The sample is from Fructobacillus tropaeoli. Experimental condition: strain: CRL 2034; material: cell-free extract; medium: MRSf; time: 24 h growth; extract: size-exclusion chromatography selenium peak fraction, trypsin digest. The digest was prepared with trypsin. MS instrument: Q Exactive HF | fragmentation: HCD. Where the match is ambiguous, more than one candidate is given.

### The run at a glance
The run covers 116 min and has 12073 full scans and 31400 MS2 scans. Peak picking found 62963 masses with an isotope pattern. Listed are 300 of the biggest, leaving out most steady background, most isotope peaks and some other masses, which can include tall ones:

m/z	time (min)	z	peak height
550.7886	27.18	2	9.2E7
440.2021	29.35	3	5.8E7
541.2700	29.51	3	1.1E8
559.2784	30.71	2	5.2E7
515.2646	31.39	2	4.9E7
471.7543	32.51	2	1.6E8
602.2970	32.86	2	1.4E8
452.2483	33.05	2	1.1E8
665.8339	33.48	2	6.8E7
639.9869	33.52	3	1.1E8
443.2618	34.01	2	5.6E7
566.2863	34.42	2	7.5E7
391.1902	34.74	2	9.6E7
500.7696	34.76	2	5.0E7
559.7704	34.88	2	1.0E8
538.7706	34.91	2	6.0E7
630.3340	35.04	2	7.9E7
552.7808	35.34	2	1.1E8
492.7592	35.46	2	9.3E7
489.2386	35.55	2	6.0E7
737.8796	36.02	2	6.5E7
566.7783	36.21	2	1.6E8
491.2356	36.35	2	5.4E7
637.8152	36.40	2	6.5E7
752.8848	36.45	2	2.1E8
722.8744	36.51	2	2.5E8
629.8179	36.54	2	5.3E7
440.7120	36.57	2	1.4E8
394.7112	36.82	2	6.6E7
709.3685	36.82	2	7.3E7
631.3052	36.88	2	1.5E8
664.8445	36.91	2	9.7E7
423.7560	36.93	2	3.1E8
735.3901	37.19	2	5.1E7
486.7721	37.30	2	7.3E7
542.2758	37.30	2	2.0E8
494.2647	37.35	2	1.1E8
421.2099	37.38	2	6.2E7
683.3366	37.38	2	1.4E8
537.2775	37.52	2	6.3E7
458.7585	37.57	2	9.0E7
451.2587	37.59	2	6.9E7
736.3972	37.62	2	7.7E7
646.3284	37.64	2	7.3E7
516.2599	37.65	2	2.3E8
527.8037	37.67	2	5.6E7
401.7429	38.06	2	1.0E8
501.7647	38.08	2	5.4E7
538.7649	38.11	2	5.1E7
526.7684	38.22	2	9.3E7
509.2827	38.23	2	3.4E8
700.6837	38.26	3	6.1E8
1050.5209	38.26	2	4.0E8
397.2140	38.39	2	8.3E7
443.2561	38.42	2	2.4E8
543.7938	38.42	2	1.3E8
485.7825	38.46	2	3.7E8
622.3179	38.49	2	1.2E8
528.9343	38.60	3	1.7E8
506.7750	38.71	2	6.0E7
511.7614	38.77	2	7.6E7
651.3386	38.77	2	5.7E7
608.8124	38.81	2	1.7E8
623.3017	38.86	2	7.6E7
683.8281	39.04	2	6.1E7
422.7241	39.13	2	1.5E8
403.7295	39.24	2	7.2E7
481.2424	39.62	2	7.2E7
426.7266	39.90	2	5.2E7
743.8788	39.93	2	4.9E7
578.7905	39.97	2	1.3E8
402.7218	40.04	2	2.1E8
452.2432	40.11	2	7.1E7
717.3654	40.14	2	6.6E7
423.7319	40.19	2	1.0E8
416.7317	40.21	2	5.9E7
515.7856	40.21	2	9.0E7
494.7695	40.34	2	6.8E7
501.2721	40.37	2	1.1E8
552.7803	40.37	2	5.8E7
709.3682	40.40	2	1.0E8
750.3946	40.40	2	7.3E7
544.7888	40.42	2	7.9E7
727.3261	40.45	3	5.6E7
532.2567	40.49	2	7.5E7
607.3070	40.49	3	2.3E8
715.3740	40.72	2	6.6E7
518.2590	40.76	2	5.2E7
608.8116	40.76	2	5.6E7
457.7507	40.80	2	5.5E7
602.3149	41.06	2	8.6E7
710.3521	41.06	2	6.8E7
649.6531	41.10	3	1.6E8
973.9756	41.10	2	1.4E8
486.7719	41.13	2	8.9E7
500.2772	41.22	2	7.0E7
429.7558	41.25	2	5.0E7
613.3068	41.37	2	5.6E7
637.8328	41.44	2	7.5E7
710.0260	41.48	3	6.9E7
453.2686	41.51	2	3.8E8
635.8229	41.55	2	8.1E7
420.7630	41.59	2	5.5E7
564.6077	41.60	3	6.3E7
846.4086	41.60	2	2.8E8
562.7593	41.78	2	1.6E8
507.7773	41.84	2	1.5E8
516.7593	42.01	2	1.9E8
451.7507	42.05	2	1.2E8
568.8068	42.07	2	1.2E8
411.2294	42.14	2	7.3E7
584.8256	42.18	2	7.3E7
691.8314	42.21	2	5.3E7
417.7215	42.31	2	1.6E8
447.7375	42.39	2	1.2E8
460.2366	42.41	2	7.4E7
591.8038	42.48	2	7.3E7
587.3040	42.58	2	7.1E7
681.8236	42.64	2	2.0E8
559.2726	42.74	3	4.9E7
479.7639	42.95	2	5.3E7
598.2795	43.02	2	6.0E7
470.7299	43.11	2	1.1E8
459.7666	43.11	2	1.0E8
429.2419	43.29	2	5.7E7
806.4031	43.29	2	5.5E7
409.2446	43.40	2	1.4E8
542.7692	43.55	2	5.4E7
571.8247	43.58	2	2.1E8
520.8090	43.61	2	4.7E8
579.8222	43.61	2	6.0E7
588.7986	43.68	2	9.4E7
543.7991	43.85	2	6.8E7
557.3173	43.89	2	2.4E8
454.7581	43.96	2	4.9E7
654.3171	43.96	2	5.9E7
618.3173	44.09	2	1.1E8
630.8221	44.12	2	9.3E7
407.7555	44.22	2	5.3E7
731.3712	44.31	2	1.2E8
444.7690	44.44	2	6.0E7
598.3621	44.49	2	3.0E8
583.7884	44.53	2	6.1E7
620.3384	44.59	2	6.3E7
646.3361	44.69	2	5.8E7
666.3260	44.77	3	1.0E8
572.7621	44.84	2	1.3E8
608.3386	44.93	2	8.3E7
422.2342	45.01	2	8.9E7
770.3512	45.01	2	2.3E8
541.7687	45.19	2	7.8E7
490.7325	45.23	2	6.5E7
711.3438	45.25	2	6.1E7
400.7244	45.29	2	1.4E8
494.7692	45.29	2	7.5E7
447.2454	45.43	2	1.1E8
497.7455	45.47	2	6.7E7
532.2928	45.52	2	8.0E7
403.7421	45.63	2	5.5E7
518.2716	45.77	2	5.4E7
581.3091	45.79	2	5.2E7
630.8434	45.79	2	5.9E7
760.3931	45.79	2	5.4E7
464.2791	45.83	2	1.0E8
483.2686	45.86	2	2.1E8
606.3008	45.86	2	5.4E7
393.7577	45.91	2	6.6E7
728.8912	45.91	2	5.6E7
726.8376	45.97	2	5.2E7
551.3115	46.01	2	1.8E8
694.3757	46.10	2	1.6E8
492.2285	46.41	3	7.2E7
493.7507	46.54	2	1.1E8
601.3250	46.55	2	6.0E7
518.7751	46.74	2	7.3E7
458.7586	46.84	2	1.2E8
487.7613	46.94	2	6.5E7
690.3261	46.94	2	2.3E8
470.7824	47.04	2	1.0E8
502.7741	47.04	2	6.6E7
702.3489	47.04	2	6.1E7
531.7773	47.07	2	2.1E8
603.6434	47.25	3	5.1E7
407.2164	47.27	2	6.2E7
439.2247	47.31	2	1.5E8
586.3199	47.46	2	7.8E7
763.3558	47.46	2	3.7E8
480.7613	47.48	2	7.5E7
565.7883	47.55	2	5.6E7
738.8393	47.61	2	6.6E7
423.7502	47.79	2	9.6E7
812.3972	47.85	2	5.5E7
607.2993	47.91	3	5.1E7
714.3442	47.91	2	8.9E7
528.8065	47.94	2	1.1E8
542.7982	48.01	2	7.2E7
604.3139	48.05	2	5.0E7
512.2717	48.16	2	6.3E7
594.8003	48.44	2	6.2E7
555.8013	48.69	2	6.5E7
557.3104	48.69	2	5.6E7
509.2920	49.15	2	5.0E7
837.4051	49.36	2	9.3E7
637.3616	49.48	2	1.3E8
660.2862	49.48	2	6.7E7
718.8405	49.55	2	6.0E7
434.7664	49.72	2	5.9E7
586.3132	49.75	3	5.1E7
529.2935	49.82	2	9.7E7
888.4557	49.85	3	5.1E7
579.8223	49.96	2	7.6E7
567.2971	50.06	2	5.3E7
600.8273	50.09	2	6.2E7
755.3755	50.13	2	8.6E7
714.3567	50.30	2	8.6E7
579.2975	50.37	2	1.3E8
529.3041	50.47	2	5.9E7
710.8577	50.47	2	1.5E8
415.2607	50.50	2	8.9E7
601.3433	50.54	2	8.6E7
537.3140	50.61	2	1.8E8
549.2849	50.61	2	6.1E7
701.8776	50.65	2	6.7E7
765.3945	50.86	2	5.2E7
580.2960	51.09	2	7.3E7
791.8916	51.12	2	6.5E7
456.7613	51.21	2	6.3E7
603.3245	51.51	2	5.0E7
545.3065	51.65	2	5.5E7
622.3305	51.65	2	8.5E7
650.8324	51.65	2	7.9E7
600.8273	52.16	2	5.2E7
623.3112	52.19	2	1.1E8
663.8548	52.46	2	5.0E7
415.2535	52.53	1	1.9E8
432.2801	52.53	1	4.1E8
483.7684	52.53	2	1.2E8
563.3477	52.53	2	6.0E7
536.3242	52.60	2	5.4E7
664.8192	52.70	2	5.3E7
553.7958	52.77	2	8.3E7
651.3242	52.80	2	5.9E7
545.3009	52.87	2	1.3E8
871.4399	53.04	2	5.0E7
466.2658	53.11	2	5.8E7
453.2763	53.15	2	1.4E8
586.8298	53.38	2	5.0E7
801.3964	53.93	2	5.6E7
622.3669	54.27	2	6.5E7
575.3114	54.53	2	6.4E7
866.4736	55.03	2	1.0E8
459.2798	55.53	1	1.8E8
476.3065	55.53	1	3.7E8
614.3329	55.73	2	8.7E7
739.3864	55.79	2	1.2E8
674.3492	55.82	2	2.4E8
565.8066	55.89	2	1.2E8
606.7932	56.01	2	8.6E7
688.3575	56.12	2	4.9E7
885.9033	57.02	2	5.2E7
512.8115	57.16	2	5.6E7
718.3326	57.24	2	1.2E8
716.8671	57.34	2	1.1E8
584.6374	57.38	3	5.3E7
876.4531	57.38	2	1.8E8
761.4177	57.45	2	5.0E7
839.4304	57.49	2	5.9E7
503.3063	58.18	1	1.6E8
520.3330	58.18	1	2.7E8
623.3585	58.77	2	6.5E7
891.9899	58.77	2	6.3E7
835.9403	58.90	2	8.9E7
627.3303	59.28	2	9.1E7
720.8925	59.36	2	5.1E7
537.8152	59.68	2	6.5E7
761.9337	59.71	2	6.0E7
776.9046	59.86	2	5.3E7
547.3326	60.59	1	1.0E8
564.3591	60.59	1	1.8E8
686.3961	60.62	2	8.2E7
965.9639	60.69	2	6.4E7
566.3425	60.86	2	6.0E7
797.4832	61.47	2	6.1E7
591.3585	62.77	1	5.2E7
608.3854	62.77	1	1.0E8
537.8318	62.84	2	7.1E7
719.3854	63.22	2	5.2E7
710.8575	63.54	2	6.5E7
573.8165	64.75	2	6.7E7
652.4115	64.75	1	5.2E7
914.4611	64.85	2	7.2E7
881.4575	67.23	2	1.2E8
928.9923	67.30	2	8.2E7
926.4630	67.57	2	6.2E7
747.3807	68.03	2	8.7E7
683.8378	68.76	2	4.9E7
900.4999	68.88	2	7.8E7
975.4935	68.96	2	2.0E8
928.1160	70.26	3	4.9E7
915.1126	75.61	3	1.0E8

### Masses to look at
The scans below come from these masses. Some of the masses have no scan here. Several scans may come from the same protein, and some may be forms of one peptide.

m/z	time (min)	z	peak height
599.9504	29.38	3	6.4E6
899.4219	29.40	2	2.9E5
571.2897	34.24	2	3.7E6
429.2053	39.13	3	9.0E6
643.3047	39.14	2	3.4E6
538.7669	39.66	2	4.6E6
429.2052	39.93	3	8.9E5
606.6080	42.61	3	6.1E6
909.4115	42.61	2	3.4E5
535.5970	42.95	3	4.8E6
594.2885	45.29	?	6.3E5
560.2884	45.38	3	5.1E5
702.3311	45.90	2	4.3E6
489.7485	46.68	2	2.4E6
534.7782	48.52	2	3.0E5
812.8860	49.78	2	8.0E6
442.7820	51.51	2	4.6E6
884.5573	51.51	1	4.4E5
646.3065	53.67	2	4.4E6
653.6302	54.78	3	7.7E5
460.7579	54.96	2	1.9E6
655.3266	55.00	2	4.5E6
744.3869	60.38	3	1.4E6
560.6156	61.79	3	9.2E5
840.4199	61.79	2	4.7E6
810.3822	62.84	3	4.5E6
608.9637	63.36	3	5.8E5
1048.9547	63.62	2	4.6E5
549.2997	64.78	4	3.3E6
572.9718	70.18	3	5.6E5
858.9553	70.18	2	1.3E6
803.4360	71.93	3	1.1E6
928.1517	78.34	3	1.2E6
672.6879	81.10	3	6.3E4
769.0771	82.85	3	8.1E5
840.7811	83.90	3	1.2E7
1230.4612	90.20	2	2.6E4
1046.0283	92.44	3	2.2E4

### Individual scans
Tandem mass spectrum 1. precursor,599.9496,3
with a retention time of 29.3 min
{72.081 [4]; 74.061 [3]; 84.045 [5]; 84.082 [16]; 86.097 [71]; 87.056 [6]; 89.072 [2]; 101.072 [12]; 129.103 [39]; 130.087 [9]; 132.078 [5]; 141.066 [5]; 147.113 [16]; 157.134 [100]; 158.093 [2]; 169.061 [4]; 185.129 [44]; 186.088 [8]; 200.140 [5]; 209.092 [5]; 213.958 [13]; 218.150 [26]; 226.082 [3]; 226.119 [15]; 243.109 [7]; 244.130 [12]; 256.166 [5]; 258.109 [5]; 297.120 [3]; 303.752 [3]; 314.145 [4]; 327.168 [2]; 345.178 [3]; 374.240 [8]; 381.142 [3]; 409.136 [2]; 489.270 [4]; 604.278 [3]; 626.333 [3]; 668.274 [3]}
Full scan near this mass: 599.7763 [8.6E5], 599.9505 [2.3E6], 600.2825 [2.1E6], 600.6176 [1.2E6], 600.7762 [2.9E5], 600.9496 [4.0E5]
What each peak is:
72.081: imm V
74.061: y1^2
84.045: imm E-H2O
84.082: imm K-NH3
86.097: imm L/I
87.056: imm N
101.072: imm Q
129.103: y1-H2O
130.087: y1-NH3
147.113: y1
157.134: a2
158.093: int AN-CO
185.129: b2
186.088: int AN
200.140: y2-H2O
218.150: y2
243.109: int NQ
256.166: b3
258.109: int QE
314.145: int ANQ
374.240: y4
489.270: y5
626.333: y6
Top candidate: AIANQETTDNNHDGVAK
Confidence: 0.90
Other possibilities: none close

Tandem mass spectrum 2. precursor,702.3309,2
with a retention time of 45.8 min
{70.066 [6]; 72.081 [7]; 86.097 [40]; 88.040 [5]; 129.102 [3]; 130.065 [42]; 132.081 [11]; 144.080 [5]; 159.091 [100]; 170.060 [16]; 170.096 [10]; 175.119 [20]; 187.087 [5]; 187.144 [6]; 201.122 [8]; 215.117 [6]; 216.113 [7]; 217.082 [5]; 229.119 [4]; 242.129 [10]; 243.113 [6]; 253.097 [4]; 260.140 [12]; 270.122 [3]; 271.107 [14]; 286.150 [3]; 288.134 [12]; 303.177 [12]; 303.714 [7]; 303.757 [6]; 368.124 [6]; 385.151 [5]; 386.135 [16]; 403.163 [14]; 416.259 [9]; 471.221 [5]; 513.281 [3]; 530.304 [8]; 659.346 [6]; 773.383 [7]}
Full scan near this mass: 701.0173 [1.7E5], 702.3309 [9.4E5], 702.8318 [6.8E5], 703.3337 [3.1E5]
What each peak is:
86.097: imm L/I
88.040: imm D
159.091: imm W
175.119: y1
201.122: int DL-CO
217.082: int TD
229.119: int DL
260.140: a2
270.122: b2-H2O
286.150: y2-NH3
288.134: b2
303.177: y2
385.151: b3-H2O
403.163: b3
416.259: y3
471.221: int NENL
513.281: y4-NH3
530.304: y4
659.346: y5
773.383: y6
Top candidate: WTDLDNENLQR
Confidence: 0.99
Other possibilities: none close

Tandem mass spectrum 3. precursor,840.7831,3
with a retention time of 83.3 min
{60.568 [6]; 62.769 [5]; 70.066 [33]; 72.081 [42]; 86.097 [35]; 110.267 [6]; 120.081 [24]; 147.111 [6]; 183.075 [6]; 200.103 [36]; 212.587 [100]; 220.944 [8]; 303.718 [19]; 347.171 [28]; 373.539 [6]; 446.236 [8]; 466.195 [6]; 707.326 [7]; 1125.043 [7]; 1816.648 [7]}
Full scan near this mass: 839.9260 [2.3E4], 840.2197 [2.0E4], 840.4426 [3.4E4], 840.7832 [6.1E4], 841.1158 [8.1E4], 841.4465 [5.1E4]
What each peak is: -
Top candidate: unidentified

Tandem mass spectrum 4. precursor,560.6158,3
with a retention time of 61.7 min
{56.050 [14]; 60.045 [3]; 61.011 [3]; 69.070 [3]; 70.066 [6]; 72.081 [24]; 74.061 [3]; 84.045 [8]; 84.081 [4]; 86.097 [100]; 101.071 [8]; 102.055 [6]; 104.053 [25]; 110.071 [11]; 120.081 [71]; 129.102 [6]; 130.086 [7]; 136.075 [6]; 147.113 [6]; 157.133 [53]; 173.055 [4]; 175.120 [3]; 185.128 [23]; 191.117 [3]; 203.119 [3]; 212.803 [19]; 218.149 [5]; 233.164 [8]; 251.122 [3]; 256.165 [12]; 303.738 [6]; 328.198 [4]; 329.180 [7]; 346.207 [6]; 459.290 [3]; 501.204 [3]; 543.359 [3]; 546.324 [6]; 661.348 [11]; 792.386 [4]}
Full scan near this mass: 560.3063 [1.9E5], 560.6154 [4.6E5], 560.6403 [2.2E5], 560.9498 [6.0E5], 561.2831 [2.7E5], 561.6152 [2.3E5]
What each peak is:
60.045: imm S
74.061: y1^2
84.045: imm E-H2O
84.081: imm K-NH3
86.097: imm L/I
101.071: imm Q
102.055: imm E
104.053: imm M
120.081: imm F
129.102: y1-H2O
130.086: y1-NH3
147.113: y1
157.133: a2
173.055: int GD
185.128: b2
218.149: y2
256.165: b3
328.198: y3-H2O
329.180: y3-NH3
346.207: y3
459.290: y4
546.324: y5
661.348: y6
792.386: y7
Top candidate: AIAIGDEAFMDSIQAK
Confidence: 0.99
Other possibilities: none close

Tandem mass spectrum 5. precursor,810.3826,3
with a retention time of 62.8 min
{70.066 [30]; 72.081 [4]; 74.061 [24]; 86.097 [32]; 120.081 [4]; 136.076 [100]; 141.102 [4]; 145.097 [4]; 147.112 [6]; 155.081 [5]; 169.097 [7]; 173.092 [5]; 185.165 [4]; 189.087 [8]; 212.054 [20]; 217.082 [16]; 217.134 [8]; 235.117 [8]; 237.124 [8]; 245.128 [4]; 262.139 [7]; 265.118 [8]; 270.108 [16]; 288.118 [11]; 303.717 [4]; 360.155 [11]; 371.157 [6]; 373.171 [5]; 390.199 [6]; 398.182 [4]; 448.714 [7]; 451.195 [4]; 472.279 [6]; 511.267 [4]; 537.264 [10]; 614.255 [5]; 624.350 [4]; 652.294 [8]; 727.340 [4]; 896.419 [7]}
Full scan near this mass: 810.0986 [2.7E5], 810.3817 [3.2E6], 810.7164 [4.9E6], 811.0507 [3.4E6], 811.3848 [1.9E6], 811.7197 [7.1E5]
What each peak is:
72.081: imm V
74.061: y1^2
86.097: imm L/I
120.081: imm F
147.112: y1
189.087: a2
217.082: b2
262.139: y2
270.108: int TGE-H2O
288.118: int TGE
Top candidate: SESFTGEFQLAQQEVMAVANDK
Confidence: 0.60
Other possibilities: none close

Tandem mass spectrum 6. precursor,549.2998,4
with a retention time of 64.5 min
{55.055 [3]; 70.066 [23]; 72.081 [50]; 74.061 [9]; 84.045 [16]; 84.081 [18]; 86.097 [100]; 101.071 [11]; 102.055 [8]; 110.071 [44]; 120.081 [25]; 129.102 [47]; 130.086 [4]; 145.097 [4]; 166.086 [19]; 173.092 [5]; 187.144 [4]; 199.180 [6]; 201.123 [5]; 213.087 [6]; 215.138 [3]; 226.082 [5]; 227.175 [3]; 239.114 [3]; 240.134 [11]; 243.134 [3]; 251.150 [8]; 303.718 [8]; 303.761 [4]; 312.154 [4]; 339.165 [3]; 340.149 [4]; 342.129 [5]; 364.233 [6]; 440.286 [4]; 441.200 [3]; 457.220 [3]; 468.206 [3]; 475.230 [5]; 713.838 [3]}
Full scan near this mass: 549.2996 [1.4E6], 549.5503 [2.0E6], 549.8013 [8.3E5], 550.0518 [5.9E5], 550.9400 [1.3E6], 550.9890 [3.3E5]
What each peak is: -
Top candidate: not identified

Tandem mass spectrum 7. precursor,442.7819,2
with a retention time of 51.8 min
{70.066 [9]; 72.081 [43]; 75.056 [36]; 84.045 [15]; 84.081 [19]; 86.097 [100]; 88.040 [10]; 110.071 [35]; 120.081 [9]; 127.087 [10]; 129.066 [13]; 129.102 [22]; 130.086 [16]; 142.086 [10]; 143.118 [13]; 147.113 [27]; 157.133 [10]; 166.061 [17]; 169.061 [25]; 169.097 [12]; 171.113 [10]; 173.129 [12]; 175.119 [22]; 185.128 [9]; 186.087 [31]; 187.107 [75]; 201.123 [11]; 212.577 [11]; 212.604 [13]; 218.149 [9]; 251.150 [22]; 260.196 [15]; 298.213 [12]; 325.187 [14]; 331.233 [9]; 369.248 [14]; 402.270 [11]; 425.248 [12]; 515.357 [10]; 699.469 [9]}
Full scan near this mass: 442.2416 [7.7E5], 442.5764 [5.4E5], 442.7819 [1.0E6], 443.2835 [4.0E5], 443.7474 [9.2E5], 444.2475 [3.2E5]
What each peak is:
84.045: imm Q-NH3
84.081: imm K-NH3
86.097: imm L/I
129.102: y1-H2O
130.086: y1-NH3
147.113: y1
169.061: b2-NH3
186.087: b2
201.123: y2-NH3
218.149: y2
298.213: int ALL
331.233: y3
369.248: int ALLA
402.270: y4
515.357: y5
699.469: y7
Top candidate: GQALLALAK
Confidence: 0.99
Other possibilities: none close

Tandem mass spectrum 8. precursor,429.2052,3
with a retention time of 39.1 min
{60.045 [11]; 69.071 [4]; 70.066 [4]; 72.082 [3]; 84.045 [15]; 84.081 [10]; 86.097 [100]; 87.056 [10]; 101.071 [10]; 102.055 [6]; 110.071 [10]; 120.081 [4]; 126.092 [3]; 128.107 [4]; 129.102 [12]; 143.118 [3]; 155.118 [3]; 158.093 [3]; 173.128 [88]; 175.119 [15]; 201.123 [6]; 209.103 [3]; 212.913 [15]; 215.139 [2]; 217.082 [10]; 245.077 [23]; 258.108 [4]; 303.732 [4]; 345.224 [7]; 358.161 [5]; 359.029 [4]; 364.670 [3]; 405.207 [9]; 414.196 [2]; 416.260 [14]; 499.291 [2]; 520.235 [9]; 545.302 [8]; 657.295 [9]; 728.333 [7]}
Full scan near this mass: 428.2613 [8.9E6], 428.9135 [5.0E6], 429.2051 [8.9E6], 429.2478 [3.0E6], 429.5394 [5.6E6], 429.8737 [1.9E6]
What each peak is:
60.045: a1
84.045: imm E-H2O
86.097: imm L/I
102.055: imm E
110.071: imm H
158.093: y1-NH3
173.128: a2
175.119: y1
201.123: b2
209.103: int AH
217.082: int DT
245.077: int DE
358.161: int LDE
364.670: y6^2
405.207: y3
520.235: y4
657.295: y5
728.333: y6
Top candidate: SLDEIAHDTER
Confidence: 0.99
Other possibilities: none close

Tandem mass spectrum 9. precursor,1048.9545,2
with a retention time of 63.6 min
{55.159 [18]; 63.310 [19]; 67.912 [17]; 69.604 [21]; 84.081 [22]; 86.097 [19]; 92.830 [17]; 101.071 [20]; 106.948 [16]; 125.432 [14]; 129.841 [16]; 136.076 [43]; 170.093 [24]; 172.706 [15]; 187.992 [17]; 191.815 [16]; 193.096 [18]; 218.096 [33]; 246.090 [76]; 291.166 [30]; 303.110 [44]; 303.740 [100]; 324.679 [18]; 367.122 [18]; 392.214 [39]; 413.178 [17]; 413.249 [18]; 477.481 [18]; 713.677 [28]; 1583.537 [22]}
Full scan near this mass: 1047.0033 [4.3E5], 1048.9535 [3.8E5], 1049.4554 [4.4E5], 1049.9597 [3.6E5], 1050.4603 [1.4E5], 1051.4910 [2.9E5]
What each peak is:
84.081: imm K-NH3
86.097: imm L/I
101.071: imm Q
136.076: imm Y
218.096: a2
246.090: b2
291.166: y3
303.110: b3
392.214: y4
Top candidate: NMGYQNWISGEYFDTSGK
Confidence: 0.60
Other possibilities: none close

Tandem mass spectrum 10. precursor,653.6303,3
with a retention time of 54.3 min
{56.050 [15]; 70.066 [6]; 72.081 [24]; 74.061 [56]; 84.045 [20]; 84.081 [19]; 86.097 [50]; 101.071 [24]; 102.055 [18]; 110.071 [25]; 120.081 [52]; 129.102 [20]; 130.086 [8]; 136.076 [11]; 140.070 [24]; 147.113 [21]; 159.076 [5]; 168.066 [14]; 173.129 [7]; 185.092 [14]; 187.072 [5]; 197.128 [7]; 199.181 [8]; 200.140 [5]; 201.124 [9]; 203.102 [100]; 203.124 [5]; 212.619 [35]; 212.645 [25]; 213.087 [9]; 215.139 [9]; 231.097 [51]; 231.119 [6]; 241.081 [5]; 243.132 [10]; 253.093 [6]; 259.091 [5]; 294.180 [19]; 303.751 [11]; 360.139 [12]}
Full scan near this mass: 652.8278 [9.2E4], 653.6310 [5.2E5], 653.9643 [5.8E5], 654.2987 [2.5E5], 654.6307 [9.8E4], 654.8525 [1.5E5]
What each peak is:
74.061: y1^2
84.045: imm E-H2O
84.081: imm K-NH3
86.097: imm L/I
101.071: imm Q
102.055: imm E
110.071: imm H
120.081: imm F
129.102: y1-H2O
130.086: y1-NH3
147.113: y1
203.102: a2
213.087: b2-H2O
215.139: int EL-CO
231.097: b2
241.081: int EE-H2O
243.132: int EL
253.093: int DH
259.091: int EE
294.180: y2
360.139: b3
Top candidate: TEELFDHTSSNFEQFK
Confidence: 0.90
Other possibilities: none close

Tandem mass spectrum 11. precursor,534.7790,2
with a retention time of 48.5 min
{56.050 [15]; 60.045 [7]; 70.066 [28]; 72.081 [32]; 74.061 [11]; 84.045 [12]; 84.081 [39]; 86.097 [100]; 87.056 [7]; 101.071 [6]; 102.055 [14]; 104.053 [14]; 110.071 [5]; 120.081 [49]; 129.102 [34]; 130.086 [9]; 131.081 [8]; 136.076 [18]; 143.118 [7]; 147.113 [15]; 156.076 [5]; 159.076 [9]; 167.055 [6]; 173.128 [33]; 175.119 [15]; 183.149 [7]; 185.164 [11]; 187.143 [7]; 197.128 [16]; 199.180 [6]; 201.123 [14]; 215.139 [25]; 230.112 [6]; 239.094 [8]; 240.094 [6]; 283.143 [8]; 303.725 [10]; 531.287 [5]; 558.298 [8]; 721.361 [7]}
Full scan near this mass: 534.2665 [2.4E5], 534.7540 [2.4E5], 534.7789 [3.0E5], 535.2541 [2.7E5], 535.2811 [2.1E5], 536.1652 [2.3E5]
What each peak is:
60.045: a1
70.066: imm P
74.061: imm T
86.097: imm L/I
87.056: imm N
120.081: imm F
136.076: imm Y
173.128: a2
175.119: y1
201.123: b2
558.298: y5
721.361: y6
Top candidate: SLFYNTPAR
Confidence: 0.99
Other possibilities: none close

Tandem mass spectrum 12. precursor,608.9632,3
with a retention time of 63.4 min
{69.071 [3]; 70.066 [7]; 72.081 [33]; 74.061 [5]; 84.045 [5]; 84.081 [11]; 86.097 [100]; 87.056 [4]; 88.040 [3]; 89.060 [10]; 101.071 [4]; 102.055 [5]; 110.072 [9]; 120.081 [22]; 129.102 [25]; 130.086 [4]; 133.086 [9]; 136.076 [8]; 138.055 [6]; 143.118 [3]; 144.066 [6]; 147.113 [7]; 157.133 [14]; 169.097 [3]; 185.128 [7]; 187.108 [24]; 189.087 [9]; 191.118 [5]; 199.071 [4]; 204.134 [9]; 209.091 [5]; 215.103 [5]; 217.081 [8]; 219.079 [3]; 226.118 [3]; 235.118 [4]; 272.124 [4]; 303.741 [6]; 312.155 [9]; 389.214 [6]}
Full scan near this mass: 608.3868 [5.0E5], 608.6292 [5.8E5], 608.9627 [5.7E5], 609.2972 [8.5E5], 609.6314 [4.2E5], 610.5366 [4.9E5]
What each peak is:
72.081: imm V
74.061: y1^2
84.045: imm Q-NH3
84.081: imm K-NH3
86.097: imm L/I
87.056: imm N
88.040: a1
101.071: imm Q
110.072: imm H
120.081: imm F
129.102: y1-H2O
130.086: y1-NH3
147.113: y1
157.133: int IA-CO
185.128: int IA
187.108: y2-NH3
189.087: a2
199.071: b2-H2O
204.134: y2
217.081: b2
312.155: b3-H2O
389.214: y4
Top candidate: DTIAFDNFFHQVGQGK isolated at M+1
Confidence: 0.60
Other possibilities: none close

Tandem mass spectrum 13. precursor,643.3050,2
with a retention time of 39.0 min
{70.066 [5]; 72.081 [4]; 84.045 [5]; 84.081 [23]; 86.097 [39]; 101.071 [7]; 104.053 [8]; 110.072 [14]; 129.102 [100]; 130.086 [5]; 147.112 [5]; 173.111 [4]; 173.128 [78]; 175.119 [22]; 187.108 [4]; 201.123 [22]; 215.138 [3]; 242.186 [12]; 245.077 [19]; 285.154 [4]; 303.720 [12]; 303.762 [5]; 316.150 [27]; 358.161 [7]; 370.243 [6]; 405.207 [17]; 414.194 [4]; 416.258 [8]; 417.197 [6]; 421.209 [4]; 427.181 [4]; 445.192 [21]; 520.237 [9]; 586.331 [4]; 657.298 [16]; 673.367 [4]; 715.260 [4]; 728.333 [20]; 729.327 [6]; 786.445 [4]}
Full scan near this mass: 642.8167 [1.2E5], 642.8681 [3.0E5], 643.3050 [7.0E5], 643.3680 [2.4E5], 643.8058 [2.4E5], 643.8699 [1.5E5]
The same neutral mass as scan 8, at another charge and at about the same time. The peaks in common include that scan's b2, y1, y3, y4, y5 and y6.
What each peak is:
84.045: imm E-H2O
86.097: imm L/I
110.072: imm H
173.128: a2
175.119: y1
201.123: b2
245.077: int DE
316.150: b3
358.161: int LDE
405.207: y3
417.197: a4
421.209: y7^2
427.181: b4-H2O
445.192: b4
520.237: y4
657.298: y5
728.333: y6
Top candidate: SLDEIAHDTER
Confidence: 0.99
Other possibilities: none close

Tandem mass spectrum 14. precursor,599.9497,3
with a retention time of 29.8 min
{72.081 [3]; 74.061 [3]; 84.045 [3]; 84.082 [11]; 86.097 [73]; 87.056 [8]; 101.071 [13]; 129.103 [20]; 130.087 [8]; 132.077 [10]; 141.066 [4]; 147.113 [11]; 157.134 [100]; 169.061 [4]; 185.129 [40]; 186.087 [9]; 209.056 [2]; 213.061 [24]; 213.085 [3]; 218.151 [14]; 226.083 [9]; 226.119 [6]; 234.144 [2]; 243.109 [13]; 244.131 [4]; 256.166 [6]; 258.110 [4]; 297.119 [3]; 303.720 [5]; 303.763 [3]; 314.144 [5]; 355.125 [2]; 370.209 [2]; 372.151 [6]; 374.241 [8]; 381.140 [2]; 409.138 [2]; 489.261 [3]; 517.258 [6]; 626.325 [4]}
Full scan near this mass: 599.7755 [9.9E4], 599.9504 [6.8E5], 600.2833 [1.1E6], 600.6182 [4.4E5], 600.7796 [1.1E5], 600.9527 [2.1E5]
Same precursor as scan 1 and at about the same time. The peaks in common include scan 1's b2, b3, y1, y1^2, y2, y4, y5 and y6.
What each peak is:
72.081: imm V
74.061: y1^2
84.045: imm E-H2O
84.082: imm K-NH3
86.097: imm L/I
87.056: imm N
101.071: imm Q
129.103: y1-H2O
130.087: y1-NH3
147.113: y1
157.134: a2
185.129: b2
186.087: int AN
218.151: y2
243.109: int NQ
256.166: b3
258.110: int QE
314.144: int ANQ
370.209: b4
372.151: int NQE
374.241: y4
489.261: y5
626.325: y6
Top candidate: AIANQETTDNNHDGVAK
Confidence: 0.99
Other possibilities: none close

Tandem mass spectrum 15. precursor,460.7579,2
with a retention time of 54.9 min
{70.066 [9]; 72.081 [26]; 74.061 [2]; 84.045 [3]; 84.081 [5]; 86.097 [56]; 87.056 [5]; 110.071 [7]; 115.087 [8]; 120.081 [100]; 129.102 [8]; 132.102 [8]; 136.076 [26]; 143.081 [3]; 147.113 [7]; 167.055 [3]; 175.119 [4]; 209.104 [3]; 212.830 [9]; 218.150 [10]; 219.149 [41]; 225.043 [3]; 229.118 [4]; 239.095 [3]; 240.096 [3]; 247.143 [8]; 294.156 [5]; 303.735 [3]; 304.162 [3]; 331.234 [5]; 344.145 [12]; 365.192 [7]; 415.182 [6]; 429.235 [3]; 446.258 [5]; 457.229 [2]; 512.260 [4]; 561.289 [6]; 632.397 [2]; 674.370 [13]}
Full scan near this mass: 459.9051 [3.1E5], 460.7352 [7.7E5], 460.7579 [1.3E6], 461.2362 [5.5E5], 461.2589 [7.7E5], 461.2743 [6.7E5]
What each peak is:
72.081: imm V
84.081: imm K-NH3
86.097: imm L/I
120.081: imm F
129.102: y1-H2O
147.113: y1
218.150: y2
219.149: a2
229.118: int ID
247.143: b2
331.234: y3
344.145: int IDD
415.182: int DDLA
429.235: y4-NH3
446.258: y4
457.229: int IDDL
561.289: y5
674.370: y6
Top candidate: FVIDDLAK
Confidence: 0.99
Other possibilities: none close

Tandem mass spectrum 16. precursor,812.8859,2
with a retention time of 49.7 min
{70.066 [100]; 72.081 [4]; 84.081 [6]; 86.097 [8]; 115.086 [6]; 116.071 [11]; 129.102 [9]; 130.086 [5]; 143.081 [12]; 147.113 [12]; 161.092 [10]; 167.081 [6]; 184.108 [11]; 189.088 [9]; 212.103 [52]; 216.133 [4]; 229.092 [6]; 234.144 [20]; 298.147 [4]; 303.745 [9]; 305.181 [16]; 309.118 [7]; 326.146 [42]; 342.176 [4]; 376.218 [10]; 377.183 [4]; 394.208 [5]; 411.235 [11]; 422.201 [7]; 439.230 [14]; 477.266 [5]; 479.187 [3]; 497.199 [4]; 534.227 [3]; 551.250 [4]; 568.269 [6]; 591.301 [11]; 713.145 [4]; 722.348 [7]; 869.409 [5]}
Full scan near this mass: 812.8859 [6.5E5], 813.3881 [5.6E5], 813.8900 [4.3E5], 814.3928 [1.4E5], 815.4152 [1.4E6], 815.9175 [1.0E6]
What each peak is:
70.066: imm P
84.081: imm K-NH3
86.097: imm L/I
115.086: int AA-CO
129.102: y1-H2O
130.086: y1-NH3
143.081: int AA
147.113: y1
161.092: a2
184.108: int PN-CO
189.088: b2
212.103: int PN
216.133: y2-H2O
229.092: int NN
234.144: y2
305.181: y3
326.146: int PNN
342.176: int NNL
376.218: y4
439.230: int PNNL
477.266: y5
497.199: b5-NH3
568.269: int PNNLE
722.348: y7
869.409: y8
Top candidate: STPNNLEFMNTAASK
Confidence: 0.99
Other possibilities: none close

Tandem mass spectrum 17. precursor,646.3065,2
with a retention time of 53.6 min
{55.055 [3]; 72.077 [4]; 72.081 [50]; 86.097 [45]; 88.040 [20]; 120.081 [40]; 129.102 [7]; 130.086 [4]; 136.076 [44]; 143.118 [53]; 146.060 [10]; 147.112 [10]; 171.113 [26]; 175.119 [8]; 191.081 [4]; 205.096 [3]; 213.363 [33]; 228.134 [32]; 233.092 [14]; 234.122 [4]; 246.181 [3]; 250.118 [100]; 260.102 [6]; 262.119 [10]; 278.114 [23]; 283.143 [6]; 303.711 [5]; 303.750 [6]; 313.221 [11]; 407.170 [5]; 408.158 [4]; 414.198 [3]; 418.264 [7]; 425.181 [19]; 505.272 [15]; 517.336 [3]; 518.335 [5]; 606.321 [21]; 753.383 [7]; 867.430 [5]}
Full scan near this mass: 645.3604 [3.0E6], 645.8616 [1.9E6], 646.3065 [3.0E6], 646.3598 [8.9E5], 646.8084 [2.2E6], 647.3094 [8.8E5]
What each peak is:
120.081: imm F
136.076: imm Y
175.119: y1
234.122: int FN-CO
250.118: a2
260.102: b2-H2O
262.119: int FN
278.114: b2
407.170: b3-H2O
408.158: b3-NH3
425.181: b3
505.272: y5
606.321: y6
753.383: y7
867.430: y8
Top candidate: NYFNFTGTATR
Confidence: 0.99
Other possibilities: none close

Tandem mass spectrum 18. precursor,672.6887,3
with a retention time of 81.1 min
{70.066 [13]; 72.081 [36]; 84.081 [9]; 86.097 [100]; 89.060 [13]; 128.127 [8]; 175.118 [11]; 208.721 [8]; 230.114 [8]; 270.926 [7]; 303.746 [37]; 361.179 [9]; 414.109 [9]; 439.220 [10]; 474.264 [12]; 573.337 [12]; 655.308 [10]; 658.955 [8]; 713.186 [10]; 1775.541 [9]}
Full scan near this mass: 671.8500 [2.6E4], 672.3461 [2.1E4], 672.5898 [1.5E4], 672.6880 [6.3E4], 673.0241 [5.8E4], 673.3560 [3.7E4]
What each peak is:
72.081: imm V
86.097: imm L/I
175.118: y1
230.114: int TQ
361.179: y3
474.264: y4
573.337: y5
Top candidate: LSEEGELTELITQVIADR
Confidence: 0.60
Other possibilities: none close

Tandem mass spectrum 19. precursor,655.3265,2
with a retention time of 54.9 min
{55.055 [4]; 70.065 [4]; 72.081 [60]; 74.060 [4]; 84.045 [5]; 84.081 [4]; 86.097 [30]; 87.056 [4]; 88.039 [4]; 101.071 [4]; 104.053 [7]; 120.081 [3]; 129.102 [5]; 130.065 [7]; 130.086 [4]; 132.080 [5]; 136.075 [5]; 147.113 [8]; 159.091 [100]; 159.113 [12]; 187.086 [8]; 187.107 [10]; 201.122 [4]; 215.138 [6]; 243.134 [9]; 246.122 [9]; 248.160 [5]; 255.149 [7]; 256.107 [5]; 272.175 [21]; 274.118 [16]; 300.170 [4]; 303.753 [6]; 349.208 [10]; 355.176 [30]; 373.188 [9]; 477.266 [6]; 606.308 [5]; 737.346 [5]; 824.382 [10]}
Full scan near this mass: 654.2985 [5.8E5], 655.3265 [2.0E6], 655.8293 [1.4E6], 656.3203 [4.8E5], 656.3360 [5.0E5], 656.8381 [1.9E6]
What each peak is:
72.081: imm V
74.060: imm T
84.045: imm E-H2O
84.081: imm K-NH3
86.097: imm L/I
101.071: imm Q
104.053: imm M
129.102: y1-H2O
130.086: y1-NH3
147.113: y1
159.091: imm W
159.113: a2
187.107: b2
201.122: int LS
246.122: int SW-CO
248.160: y2
256.107: int SW-H2O
272.175: int WL-CO
274.118: int SW
300.170: int WL
349.208: y3
355.176: b3-H2O
373.188: b3
477.266: y4
606.308: y5
737.346: y6
824.382: y7
Top candidate: VSWLSMEQTTK
Confidence: 0.99
Other possibilities: none close

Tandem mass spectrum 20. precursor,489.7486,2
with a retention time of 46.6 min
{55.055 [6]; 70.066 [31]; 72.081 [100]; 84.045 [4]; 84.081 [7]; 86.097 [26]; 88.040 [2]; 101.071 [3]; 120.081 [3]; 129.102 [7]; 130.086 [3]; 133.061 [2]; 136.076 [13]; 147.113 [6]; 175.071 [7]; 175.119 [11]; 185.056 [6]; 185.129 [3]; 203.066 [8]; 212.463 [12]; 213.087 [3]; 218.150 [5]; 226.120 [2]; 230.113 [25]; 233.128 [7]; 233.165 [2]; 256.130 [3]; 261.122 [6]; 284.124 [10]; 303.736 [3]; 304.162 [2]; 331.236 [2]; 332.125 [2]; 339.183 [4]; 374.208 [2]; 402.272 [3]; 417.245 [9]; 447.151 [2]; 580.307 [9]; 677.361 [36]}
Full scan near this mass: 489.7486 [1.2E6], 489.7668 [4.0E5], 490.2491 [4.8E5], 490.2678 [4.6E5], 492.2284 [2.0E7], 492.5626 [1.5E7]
What each peak is:
70.066: imm P
72.081: imm V
84.045: imm E-H2O
86.097: imm L/I
88.040: a1
136.076: imm Y
175.071: a2
175.119: y1
185.056: b2-H2O
203.066: b2
233.128: int PY-CO
261.122: int PY
284.124: b3-H2O
304.162: y2
339.183: y5^2
374.208: int PYL
417.245: y3
580.307: y4
677.361: y5
Top candidate: DSVPYLER
Confidence: 0.99
Other possibilities: none close

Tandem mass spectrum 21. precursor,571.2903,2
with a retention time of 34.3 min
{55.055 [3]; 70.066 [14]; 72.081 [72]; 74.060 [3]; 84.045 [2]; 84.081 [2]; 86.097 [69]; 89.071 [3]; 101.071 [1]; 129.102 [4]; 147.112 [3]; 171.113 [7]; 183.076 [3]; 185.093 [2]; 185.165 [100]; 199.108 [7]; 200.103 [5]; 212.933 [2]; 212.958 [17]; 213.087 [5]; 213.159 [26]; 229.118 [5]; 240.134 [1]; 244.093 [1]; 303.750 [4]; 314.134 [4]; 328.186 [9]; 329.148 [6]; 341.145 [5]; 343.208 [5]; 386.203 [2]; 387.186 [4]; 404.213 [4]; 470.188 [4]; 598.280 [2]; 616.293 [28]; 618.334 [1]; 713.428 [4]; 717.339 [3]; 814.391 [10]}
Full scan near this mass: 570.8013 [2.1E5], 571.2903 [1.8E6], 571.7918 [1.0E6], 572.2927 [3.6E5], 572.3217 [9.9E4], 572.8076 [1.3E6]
What each peak is:
70.066: imm P
72.081: imm V
74.060: imm T
84.045: imm E-H2O
84.081: imm K-NH3
86.097: imm L/I
101.071: imm Q
129.102: y1-H2O
147.112: y1
171.113: int PT-CO
185.093: int DP-CO
185.165: a2
199.108: int PT
213.087: int DP
213.159: b2
229.118: int ID
244.093: int DQ
314.134: int DPT
328.186: b3
341.145: int PDQ
386.203: y3-H2O
387.186: y3-NH3
404.213: y3
470.188: int PDQE
598.280: y5-H2O
616.293: y5
717.339: y6
814.391: y7
Top candidate: VIDPTPDQEK
Confidence: 0.99
Other possibilities: none close

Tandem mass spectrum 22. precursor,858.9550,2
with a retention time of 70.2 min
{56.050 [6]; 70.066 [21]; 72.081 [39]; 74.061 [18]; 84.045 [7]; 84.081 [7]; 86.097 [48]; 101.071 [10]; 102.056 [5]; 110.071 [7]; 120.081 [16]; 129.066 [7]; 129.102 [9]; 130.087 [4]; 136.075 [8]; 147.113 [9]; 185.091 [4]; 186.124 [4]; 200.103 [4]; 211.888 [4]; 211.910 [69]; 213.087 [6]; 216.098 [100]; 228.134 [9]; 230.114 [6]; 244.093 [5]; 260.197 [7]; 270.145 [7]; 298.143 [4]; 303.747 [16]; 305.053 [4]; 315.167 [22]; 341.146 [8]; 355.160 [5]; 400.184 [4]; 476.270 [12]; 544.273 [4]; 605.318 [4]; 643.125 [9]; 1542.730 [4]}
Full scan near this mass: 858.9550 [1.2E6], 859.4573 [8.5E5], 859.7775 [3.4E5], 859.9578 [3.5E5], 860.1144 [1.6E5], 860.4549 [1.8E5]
What each peak is:
72.081: imm V
74.061: a1
84.045: imm E-H2O
84.081: imm K-NH3
86.097: imm L/I
101.071: imm Q
102.056: imm E
129.102: y1-H2O
130.087: y1-NH3
147.113: y1
216.098: b2
228.134: int VQ
244.093: int QD
260.197: y2
298.143: b3-NH3
315.167: b3
400.184: int VQDG
476.270: y4
605.318: y5
Top candidate: TNVQDGVLATIESELK
Confidence: 0.90
Other possibilities: none close

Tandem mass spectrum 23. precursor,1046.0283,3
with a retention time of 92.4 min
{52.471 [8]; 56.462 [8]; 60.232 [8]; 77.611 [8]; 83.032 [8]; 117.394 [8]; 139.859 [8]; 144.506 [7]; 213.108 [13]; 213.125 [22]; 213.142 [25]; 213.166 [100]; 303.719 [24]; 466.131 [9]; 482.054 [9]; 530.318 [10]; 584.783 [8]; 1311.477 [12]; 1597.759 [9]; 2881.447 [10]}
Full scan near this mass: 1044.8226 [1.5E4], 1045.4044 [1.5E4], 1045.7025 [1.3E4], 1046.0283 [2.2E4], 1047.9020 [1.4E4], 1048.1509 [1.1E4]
What each peak is: -
Top candidate: not identified

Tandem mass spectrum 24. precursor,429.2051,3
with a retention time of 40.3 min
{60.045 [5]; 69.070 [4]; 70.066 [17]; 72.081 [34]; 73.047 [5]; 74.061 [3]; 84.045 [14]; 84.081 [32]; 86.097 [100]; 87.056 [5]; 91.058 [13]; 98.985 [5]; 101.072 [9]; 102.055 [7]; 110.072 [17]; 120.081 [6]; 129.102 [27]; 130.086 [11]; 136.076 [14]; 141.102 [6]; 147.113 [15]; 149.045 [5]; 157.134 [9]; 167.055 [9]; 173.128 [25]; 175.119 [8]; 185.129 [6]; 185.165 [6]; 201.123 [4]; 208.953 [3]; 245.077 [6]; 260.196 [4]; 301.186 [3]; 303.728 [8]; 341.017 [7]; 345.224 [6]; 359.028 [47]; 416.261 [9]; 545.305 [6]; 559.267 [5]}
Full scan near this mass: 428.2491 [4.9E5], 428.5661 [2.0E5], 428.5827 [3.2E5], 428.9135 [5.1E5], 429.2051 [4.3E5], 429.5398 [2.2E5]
What each peak is:
60.045: a1
74.061: imm T
84.045: imm E-H2O
86.097: imm L/I
102.055: imm E
110.072: imm H
173.128: a2
175.119: y1
201.123: b2
Top candidate: SLDEIAHDTER
Confidence: 0.60
Other possibilities: none close

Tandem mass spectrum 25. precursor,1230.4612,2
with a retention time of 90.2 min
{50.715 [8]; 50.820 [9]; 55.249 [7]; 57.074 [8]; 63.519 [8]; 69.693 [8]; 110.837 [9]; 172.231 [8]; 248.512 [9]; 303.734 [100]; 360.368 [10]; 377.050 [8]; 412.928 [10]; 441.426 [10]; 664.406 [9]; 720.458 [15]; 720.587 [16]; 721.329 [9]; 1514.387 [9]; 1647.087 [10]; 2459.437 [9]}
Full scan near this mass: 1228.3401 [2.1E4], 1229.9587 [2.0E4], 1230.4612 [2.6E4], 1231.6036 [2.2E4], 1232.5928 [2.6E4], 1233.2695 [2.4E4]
What each peak is: -
Top candidate: unknown

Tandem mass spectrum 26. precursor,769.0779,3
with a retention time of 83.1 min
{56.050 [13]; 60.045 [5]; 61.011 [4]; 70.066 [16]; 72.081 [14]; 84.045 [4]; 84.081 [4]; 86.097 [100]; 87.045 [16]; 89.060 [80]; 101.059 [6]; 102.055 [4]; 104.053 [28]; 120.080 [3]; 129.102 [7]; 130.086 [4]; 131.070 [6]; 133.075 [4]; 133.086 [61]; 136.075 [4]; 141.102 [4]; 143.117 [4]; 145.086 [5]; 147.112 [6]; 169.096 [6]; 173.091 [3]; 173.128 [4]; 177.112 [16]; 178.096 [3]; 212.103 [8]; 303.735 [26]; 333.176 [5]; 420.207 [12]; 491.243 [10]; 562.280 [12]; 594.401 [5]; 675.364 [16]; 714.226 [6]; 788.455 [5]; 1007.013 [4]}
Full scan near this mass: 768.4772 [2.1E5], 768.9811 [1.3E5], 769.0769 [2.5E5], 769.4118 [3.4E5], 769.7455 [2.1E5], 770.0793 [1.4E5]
What each peak is:
60.045: imm S
70.066: imm P
72.081: imm V
84.045: imm E-H2O
84.081: imm K-NH3
86.097: imm L/I
102.055: imm E
104.053: imm M
129.102: y1-H2O
130.086: y1-NH3
141.102: a2
147.112: y1
169.096: b2
333.176: y3
420.207: y4
491.243: y5
562.280: y6
675.364: y7
788.455: y8
Top candidate: APVTTIVMGLAASM[Oxidation]GTIIAASGEK
Confidence: 0.65
Other possibilities: APVTTIVM[Oxidation]GLAASMGTIIAASGEK (confidence 0.20)
Too few site-determining ions to place the modification firmly.

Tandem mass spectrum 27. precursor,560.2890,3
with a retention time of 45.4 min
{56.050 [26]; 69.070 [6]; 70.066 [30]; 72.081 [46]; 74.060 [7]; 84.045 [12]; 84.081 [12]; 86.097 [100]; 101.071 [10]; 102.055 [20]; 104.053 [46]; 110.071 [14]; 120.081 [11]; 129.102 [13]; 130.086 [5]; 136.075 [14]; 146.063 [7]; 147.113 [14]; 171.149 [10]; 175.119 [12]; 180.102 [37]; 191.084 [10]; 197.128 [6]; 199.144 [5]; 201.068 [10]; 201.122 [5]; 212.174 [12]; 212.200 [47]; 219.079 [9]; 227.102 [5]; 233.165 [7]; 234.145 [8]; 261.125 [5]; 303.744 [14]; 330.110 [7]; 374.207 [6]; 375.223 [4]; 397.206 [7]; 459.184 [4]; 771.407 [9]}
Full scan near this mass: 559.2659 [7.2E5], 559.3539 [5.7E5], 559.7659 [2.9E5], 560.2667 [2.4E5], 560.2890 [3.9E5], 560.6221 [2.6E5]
What each peak is: -
Top candidate: no reliable match

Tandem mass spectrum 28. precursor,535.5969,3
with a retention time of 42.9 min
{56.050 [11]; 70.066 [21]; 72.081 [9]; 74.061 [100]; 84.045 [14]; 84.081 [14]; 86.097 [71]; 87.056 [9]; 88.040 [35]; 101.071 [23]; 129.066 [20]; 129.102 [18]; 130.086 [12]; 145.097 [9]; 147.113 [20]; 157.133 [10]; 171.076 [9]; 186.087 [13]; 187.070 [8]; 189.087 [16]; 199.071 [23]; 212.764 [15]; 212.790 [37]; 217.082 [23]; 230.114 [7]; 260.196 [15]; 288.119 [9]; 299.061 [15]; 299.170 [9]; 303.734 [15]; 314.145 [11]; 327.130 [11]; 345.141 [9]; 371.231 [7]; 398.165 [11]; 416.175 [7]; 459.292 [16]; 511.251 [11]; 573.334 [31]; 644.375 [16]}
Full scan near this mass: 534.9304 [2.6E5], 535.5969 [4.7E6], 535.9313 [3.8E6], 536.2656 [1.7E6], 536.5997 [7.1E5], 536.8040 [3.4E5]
What each peak is:
72.081: imm V
74.061: y1^2
84.045: imm E-H2O
84.081: imm K-NH3
86.097: imm L/I
87.056: imm N
88.040: imm D
101.071: imm Q
129.102: y1-H2O
130.086: y1-NH3
147.113: y1
186.087: int AN
187.070: int DA
189.087: a2
199.071: b2-H2O
217.082: b2
299.170: int IAN
371.231: y4-NH3
416.175: int DQAT
573.334: y6
Top candidate: SEDADQATTIANAVAK
Confidence: 0.60
Other possibilities: none close

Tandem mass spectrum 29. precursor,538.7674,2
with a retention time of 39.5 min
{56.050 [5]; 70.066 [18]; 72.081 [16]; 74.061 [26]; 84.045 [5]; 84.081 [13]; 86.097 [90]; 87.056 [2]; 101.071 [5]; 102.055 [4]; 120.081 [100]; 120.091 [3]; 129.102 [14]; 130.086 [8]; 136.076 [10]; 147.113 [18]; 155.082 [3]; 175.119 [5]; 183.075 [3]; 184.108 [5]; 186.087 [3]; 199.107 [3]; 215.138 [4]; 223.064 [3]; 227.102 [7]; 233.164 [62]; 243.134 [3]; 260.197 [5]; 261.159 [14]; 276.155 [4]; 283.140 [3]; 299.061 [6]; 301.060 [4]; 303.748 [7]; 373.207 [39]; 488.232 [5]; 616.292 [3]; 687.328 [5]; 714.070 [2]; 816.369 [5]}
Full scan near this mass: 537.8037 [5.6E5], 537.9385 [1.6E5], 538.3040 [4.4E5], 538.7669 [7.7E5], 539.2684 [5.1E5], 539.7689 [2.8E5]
What each peak is:
70.066: imm P
84.045: imm E-H2O
84.081: imm K-NH3
86.097: imm L/I
101.071: imm Q
102.055: imm E
120.081: imm F
129.102: y1-H2O
130.086: y1-NH3
147.113: y1
199.107: int PE-CO
215.138: int LE-CO
227.102: int PE
233.164: a2
243.134: int LE
261.159: b2
276.155: y2
373.207: y3
488.232: y4
616.292: y5
687.328: y6
816.369: y7
Top candidate: FLEAQDPEK
Confidence: 0.99
Other possibilities: none close

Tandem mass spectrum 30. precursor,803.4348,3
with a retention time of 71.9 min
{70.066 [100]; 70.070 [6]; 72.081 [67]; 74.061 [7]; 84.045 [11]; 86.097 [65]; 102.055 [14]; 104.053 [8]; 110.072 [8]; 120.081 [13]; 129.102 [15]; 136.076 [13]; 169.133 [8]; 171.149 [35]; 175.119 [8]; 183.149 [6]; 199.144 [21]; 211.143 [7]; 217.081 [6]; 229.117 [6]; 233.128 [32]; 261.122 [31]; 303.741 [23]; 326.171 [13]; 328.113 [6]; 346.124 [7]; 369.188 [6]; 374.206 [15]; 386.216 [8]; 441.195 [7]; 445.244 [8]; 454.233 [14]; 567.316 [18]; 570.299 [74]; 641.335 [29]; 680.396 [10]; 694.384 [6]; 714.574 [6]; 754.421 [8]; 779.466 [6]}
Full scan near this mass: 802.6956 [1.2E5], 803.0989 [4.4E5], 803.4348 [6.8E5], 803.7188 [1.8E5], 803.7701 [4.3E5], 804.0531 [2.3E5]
What each peak is:
70.066: imm P
72.081: imm V
74.061: imm T
84.045: imm E-H2O
86.097: imm L/I
102.055: imm E
136.076: imm Y
171.149: a2
175.119: y1
183.149: int PL-CO
199.144: b2
211.143: int PL
217.081: int TD
229.117: int LD
233.128: int PY-CO
261.122: int PY
326.171: int PLD
328.113: int ETD-H2O
346.124: int ETD
369.188: y3-NH3
374.206: int PYL
386.216: y3
445.244: int APYL
567.316: int PLDQI
570.299: y5
641.335: y6
680.396: int PLDQIL
754.421: y7
Top candidate: VVPLDQILVETDAPYLAPSPNR isolated at M+1
Confidence: 0.90
Other possibilities: none close

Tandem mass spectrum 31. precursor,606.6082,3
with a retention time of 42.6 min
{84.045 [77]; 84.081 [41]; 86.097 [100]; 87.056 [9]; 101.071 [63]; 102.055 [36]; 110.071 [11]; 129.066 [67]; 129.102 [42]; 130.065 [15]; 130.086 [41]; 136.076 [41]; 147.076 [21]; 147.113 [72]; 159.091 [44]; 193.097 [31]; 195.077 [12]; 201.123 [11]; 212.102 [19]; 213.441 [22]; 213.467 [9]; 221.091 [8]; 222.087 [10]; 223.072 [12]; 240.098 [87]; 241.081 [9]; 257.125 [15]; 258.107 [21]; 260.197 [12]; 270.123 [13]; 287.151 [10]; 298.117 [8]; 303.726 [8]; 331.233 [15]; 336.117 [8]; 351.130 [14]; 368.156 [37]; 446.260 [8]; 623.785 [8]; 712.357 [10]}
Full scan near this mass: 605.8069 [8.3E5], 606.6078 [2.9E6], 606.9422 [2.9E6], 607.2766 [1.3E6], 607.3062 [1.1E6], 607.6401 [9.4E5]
What each peak is:
84.045: imm E-H2O
84.081: imm K-NH3
86.097: imm L/I
101.071: imm Q
102.055: a1
110.071: imm H
129.102: y1-H2O
130.086: y1-NH3
136.076: imm Y
147.113: y1
159.091: imm W
193.097: int GY-CO
221.091: int GY
240.098: b2-H2O
241.081: b2-NH3
257.125: int QQ
258.107: b2
260.197: y2
331.233: y3
336.117: int GYD
368.156: b3-H2O
446.260: y4
623.785: y11^2
712.357: y6
Top candidate: EQQWGYDQAHEDAIK
Confidence: 0.99
Other possibilities: none close

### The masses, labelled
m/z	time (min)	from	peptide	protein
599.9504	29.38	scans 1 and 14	AIANQETTDNNHDGVAK	Hydrolase, HAD superfamily, Cof subfamily (A0A3F3HCQ7)
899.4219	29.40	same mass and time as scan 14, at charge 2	AIANQETTDNNHDGVAK	Hydrolase, HAD superfamily, Cof subfamily (A0A3F3HCQ7)
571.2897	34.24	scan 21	VIDPTPDQEK	AlkP superfamily (MdoB) (A0ABM9N1F3)
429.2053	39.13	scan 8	SLDEIAHDTER	clpP
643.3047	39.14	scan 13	SLDEIAHDTER	clpP
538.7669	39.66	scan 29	FLEAQDPEK	clpP
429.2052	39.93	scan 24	SLDEIAHDTER (uncertain)	clpP, if the peptide is right
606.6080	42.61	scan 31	EQQWGYDQAHEDAIK	Large-conductance mechanosensitive channel (MscL) (A0ABN9YL26)
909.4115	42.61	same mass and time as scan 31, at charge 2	EQQWGYDQAHEDAIK	Large-conductance mechanosensitive channel (MscL) (A0ABN9YL26)
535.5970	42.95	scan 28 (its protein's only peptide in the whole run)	SEDADQATTIANAVAK (uncertain)	Capsular polysaccharide biosynthesis protein CpsC (A0ABN9YM48), if the peptide is right (rests on one peptide)
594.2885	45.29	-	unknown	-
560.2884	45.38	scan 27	unknown	-
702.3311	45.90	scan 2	WTDLDNENLQR	AlkP superfamily (MdoB) (A0ABM9N1F3)
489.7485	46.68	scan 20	DSVPYLER	AlkP superfamily (MdoB) (A0ABM9N1F3)
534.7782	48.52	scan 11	SLFYNTPAR	mutL
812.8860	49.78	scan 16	STPNNLEFMNTAASK	Hydrolase, HAD superfamily, Cof subfamily (A0A3F3HCQ7)
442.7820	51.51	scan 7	GQALLALAK	Hydrolase, HAD superfamily, Cof subfamily (A0A3F3HCQ7)
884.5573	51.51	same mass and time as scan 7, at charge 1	GQALLALAK	Hydrolase, HAD superfamily, Cof subfamily (A0A3F3HCQ7)
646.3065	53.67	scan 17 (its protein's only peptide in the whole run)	NYFNFTGTATR	DUF805 domain-containing protein (A0A3F3GZW9) (rests on one peptide)
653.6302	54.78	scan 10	TEELFDHTSSNFEQFK	Large-conductance mechanosensitive channel (MscL) (A0ABN9YL26)
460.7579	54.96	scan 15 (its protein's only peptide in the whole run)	FVIDDLAK	Mg-dependent DNase (A0A3F3GYH6) (rests on one peptide)
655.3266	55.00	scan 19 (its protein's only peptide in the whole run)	VSWLSMEQTTK	Preprotein translocase subunit SecE (SecE) (A0A3F3HGB2) (rests on one peptide)
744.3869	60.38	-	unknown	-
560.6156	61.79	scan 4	AIAIGDEAFMDSIQAK	Hydrolase, HAD superfamily, Cof subfamily (A0A3F3HCQ7)
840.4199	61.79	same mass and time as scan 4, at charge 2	AIAIGDEAFMDSIQAK	Hydrolase, HAD superfamily, Cof subfamily (A0A3F3HCQ7)
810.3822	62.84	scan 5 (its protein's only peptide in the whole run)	SESFTGEFQLAQQEVMAVANDK (uncertain)	biotin carboxylase (A0ABM9ML69), if the peptide is right (rests on one peptide)
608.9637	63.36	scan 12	DTIAFDNFFHQVGQGK isolated at M+1 (uncertain)	AlkP superfamily (MdoB) (A0ABM9N1F3), if the peptide is right
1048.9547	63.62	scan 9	NMGYQNWISGEYFDTSGK (uncertain)	AlkP superfamily (MdoB) (A0ABM9N1F3), if the peptide is right
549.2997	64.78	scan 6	unknown	-
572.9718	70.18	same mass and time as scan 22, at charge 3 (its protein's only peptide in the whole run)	TNVQDGVLATIESELK	Hydroxymethylpyrimidine pyrophosphatase and other HAD family phosphatases (Cof) (A0ABN9YQZ8) (rests on one peptide)
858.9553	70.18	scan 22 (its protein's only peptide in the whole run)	TNVQDGVLATIESELK	Hydroxymethylpyrimidine pyrophosphatase and other HAD family phosphatases (Cof) (A0ABN9YQZ8) (rests on one peptide)
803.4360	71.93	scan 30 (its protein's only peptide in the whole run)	VVPLDQILVETDAPYLAPSPNR isolated at M+1	Mg-dependent DNase (A0A3F3GYH6) (rests on one peptide)
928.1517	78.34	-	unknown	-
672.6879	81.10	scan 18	LSEEGELTELITQVIADR (uncertain)	mutL, if the peptide is right
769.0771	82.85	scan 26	APVTTIVMGLAASM[Oxidation]GTIIAASGEK (site uncertain)	clpP
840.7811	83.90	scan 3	unknown	-
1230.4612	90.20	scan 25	unknown	-
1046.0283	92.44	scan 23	unknown	-

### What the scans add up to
- Scans 1, 4, 7, 14 and 16: 4 peptides of Hydrolase, HAD superfamily, Cof subfamily (FTRO_0080310, A0A3F3HCQ7). These scans cover residues 155-170, 184-207 and 247-263 of its 272 residues.
- Scans 2, 20 and 21: 3 peptides of AlkP superfamily (MdoB) (R53137_KAKDMLNK_01508, A0ABM9N1F3). These scans cover residues 413-420, 519-529 and 613-622 of its 740 residues. Scans 9 and 12 may belong here too.
- Scans 8, 13, 26 and 29: 3 peptides of ATP-dependent Clp protease proteolytic subunit (clpP, A0A3F3HBV8). These scans cover residues 48-56, 84-107 and 161-171 of its 202 residues. Scan 24 may belong here too.
- Scans 10 and 31: 2 peptides of Large-conductance mechanosensitive channel (MscL) (R53137_KAKDMLNK_00265, A0ABN9YL26). These scans cover residues 39-54 and 146-160 of its 187 residues.
- Scans 15 and 30: 2 peptides of Mg-dependent DNase (FTRO_0030610, A0A3F3GYH6). These scans cover residues 200-221 and 232-239 of its 264 residues.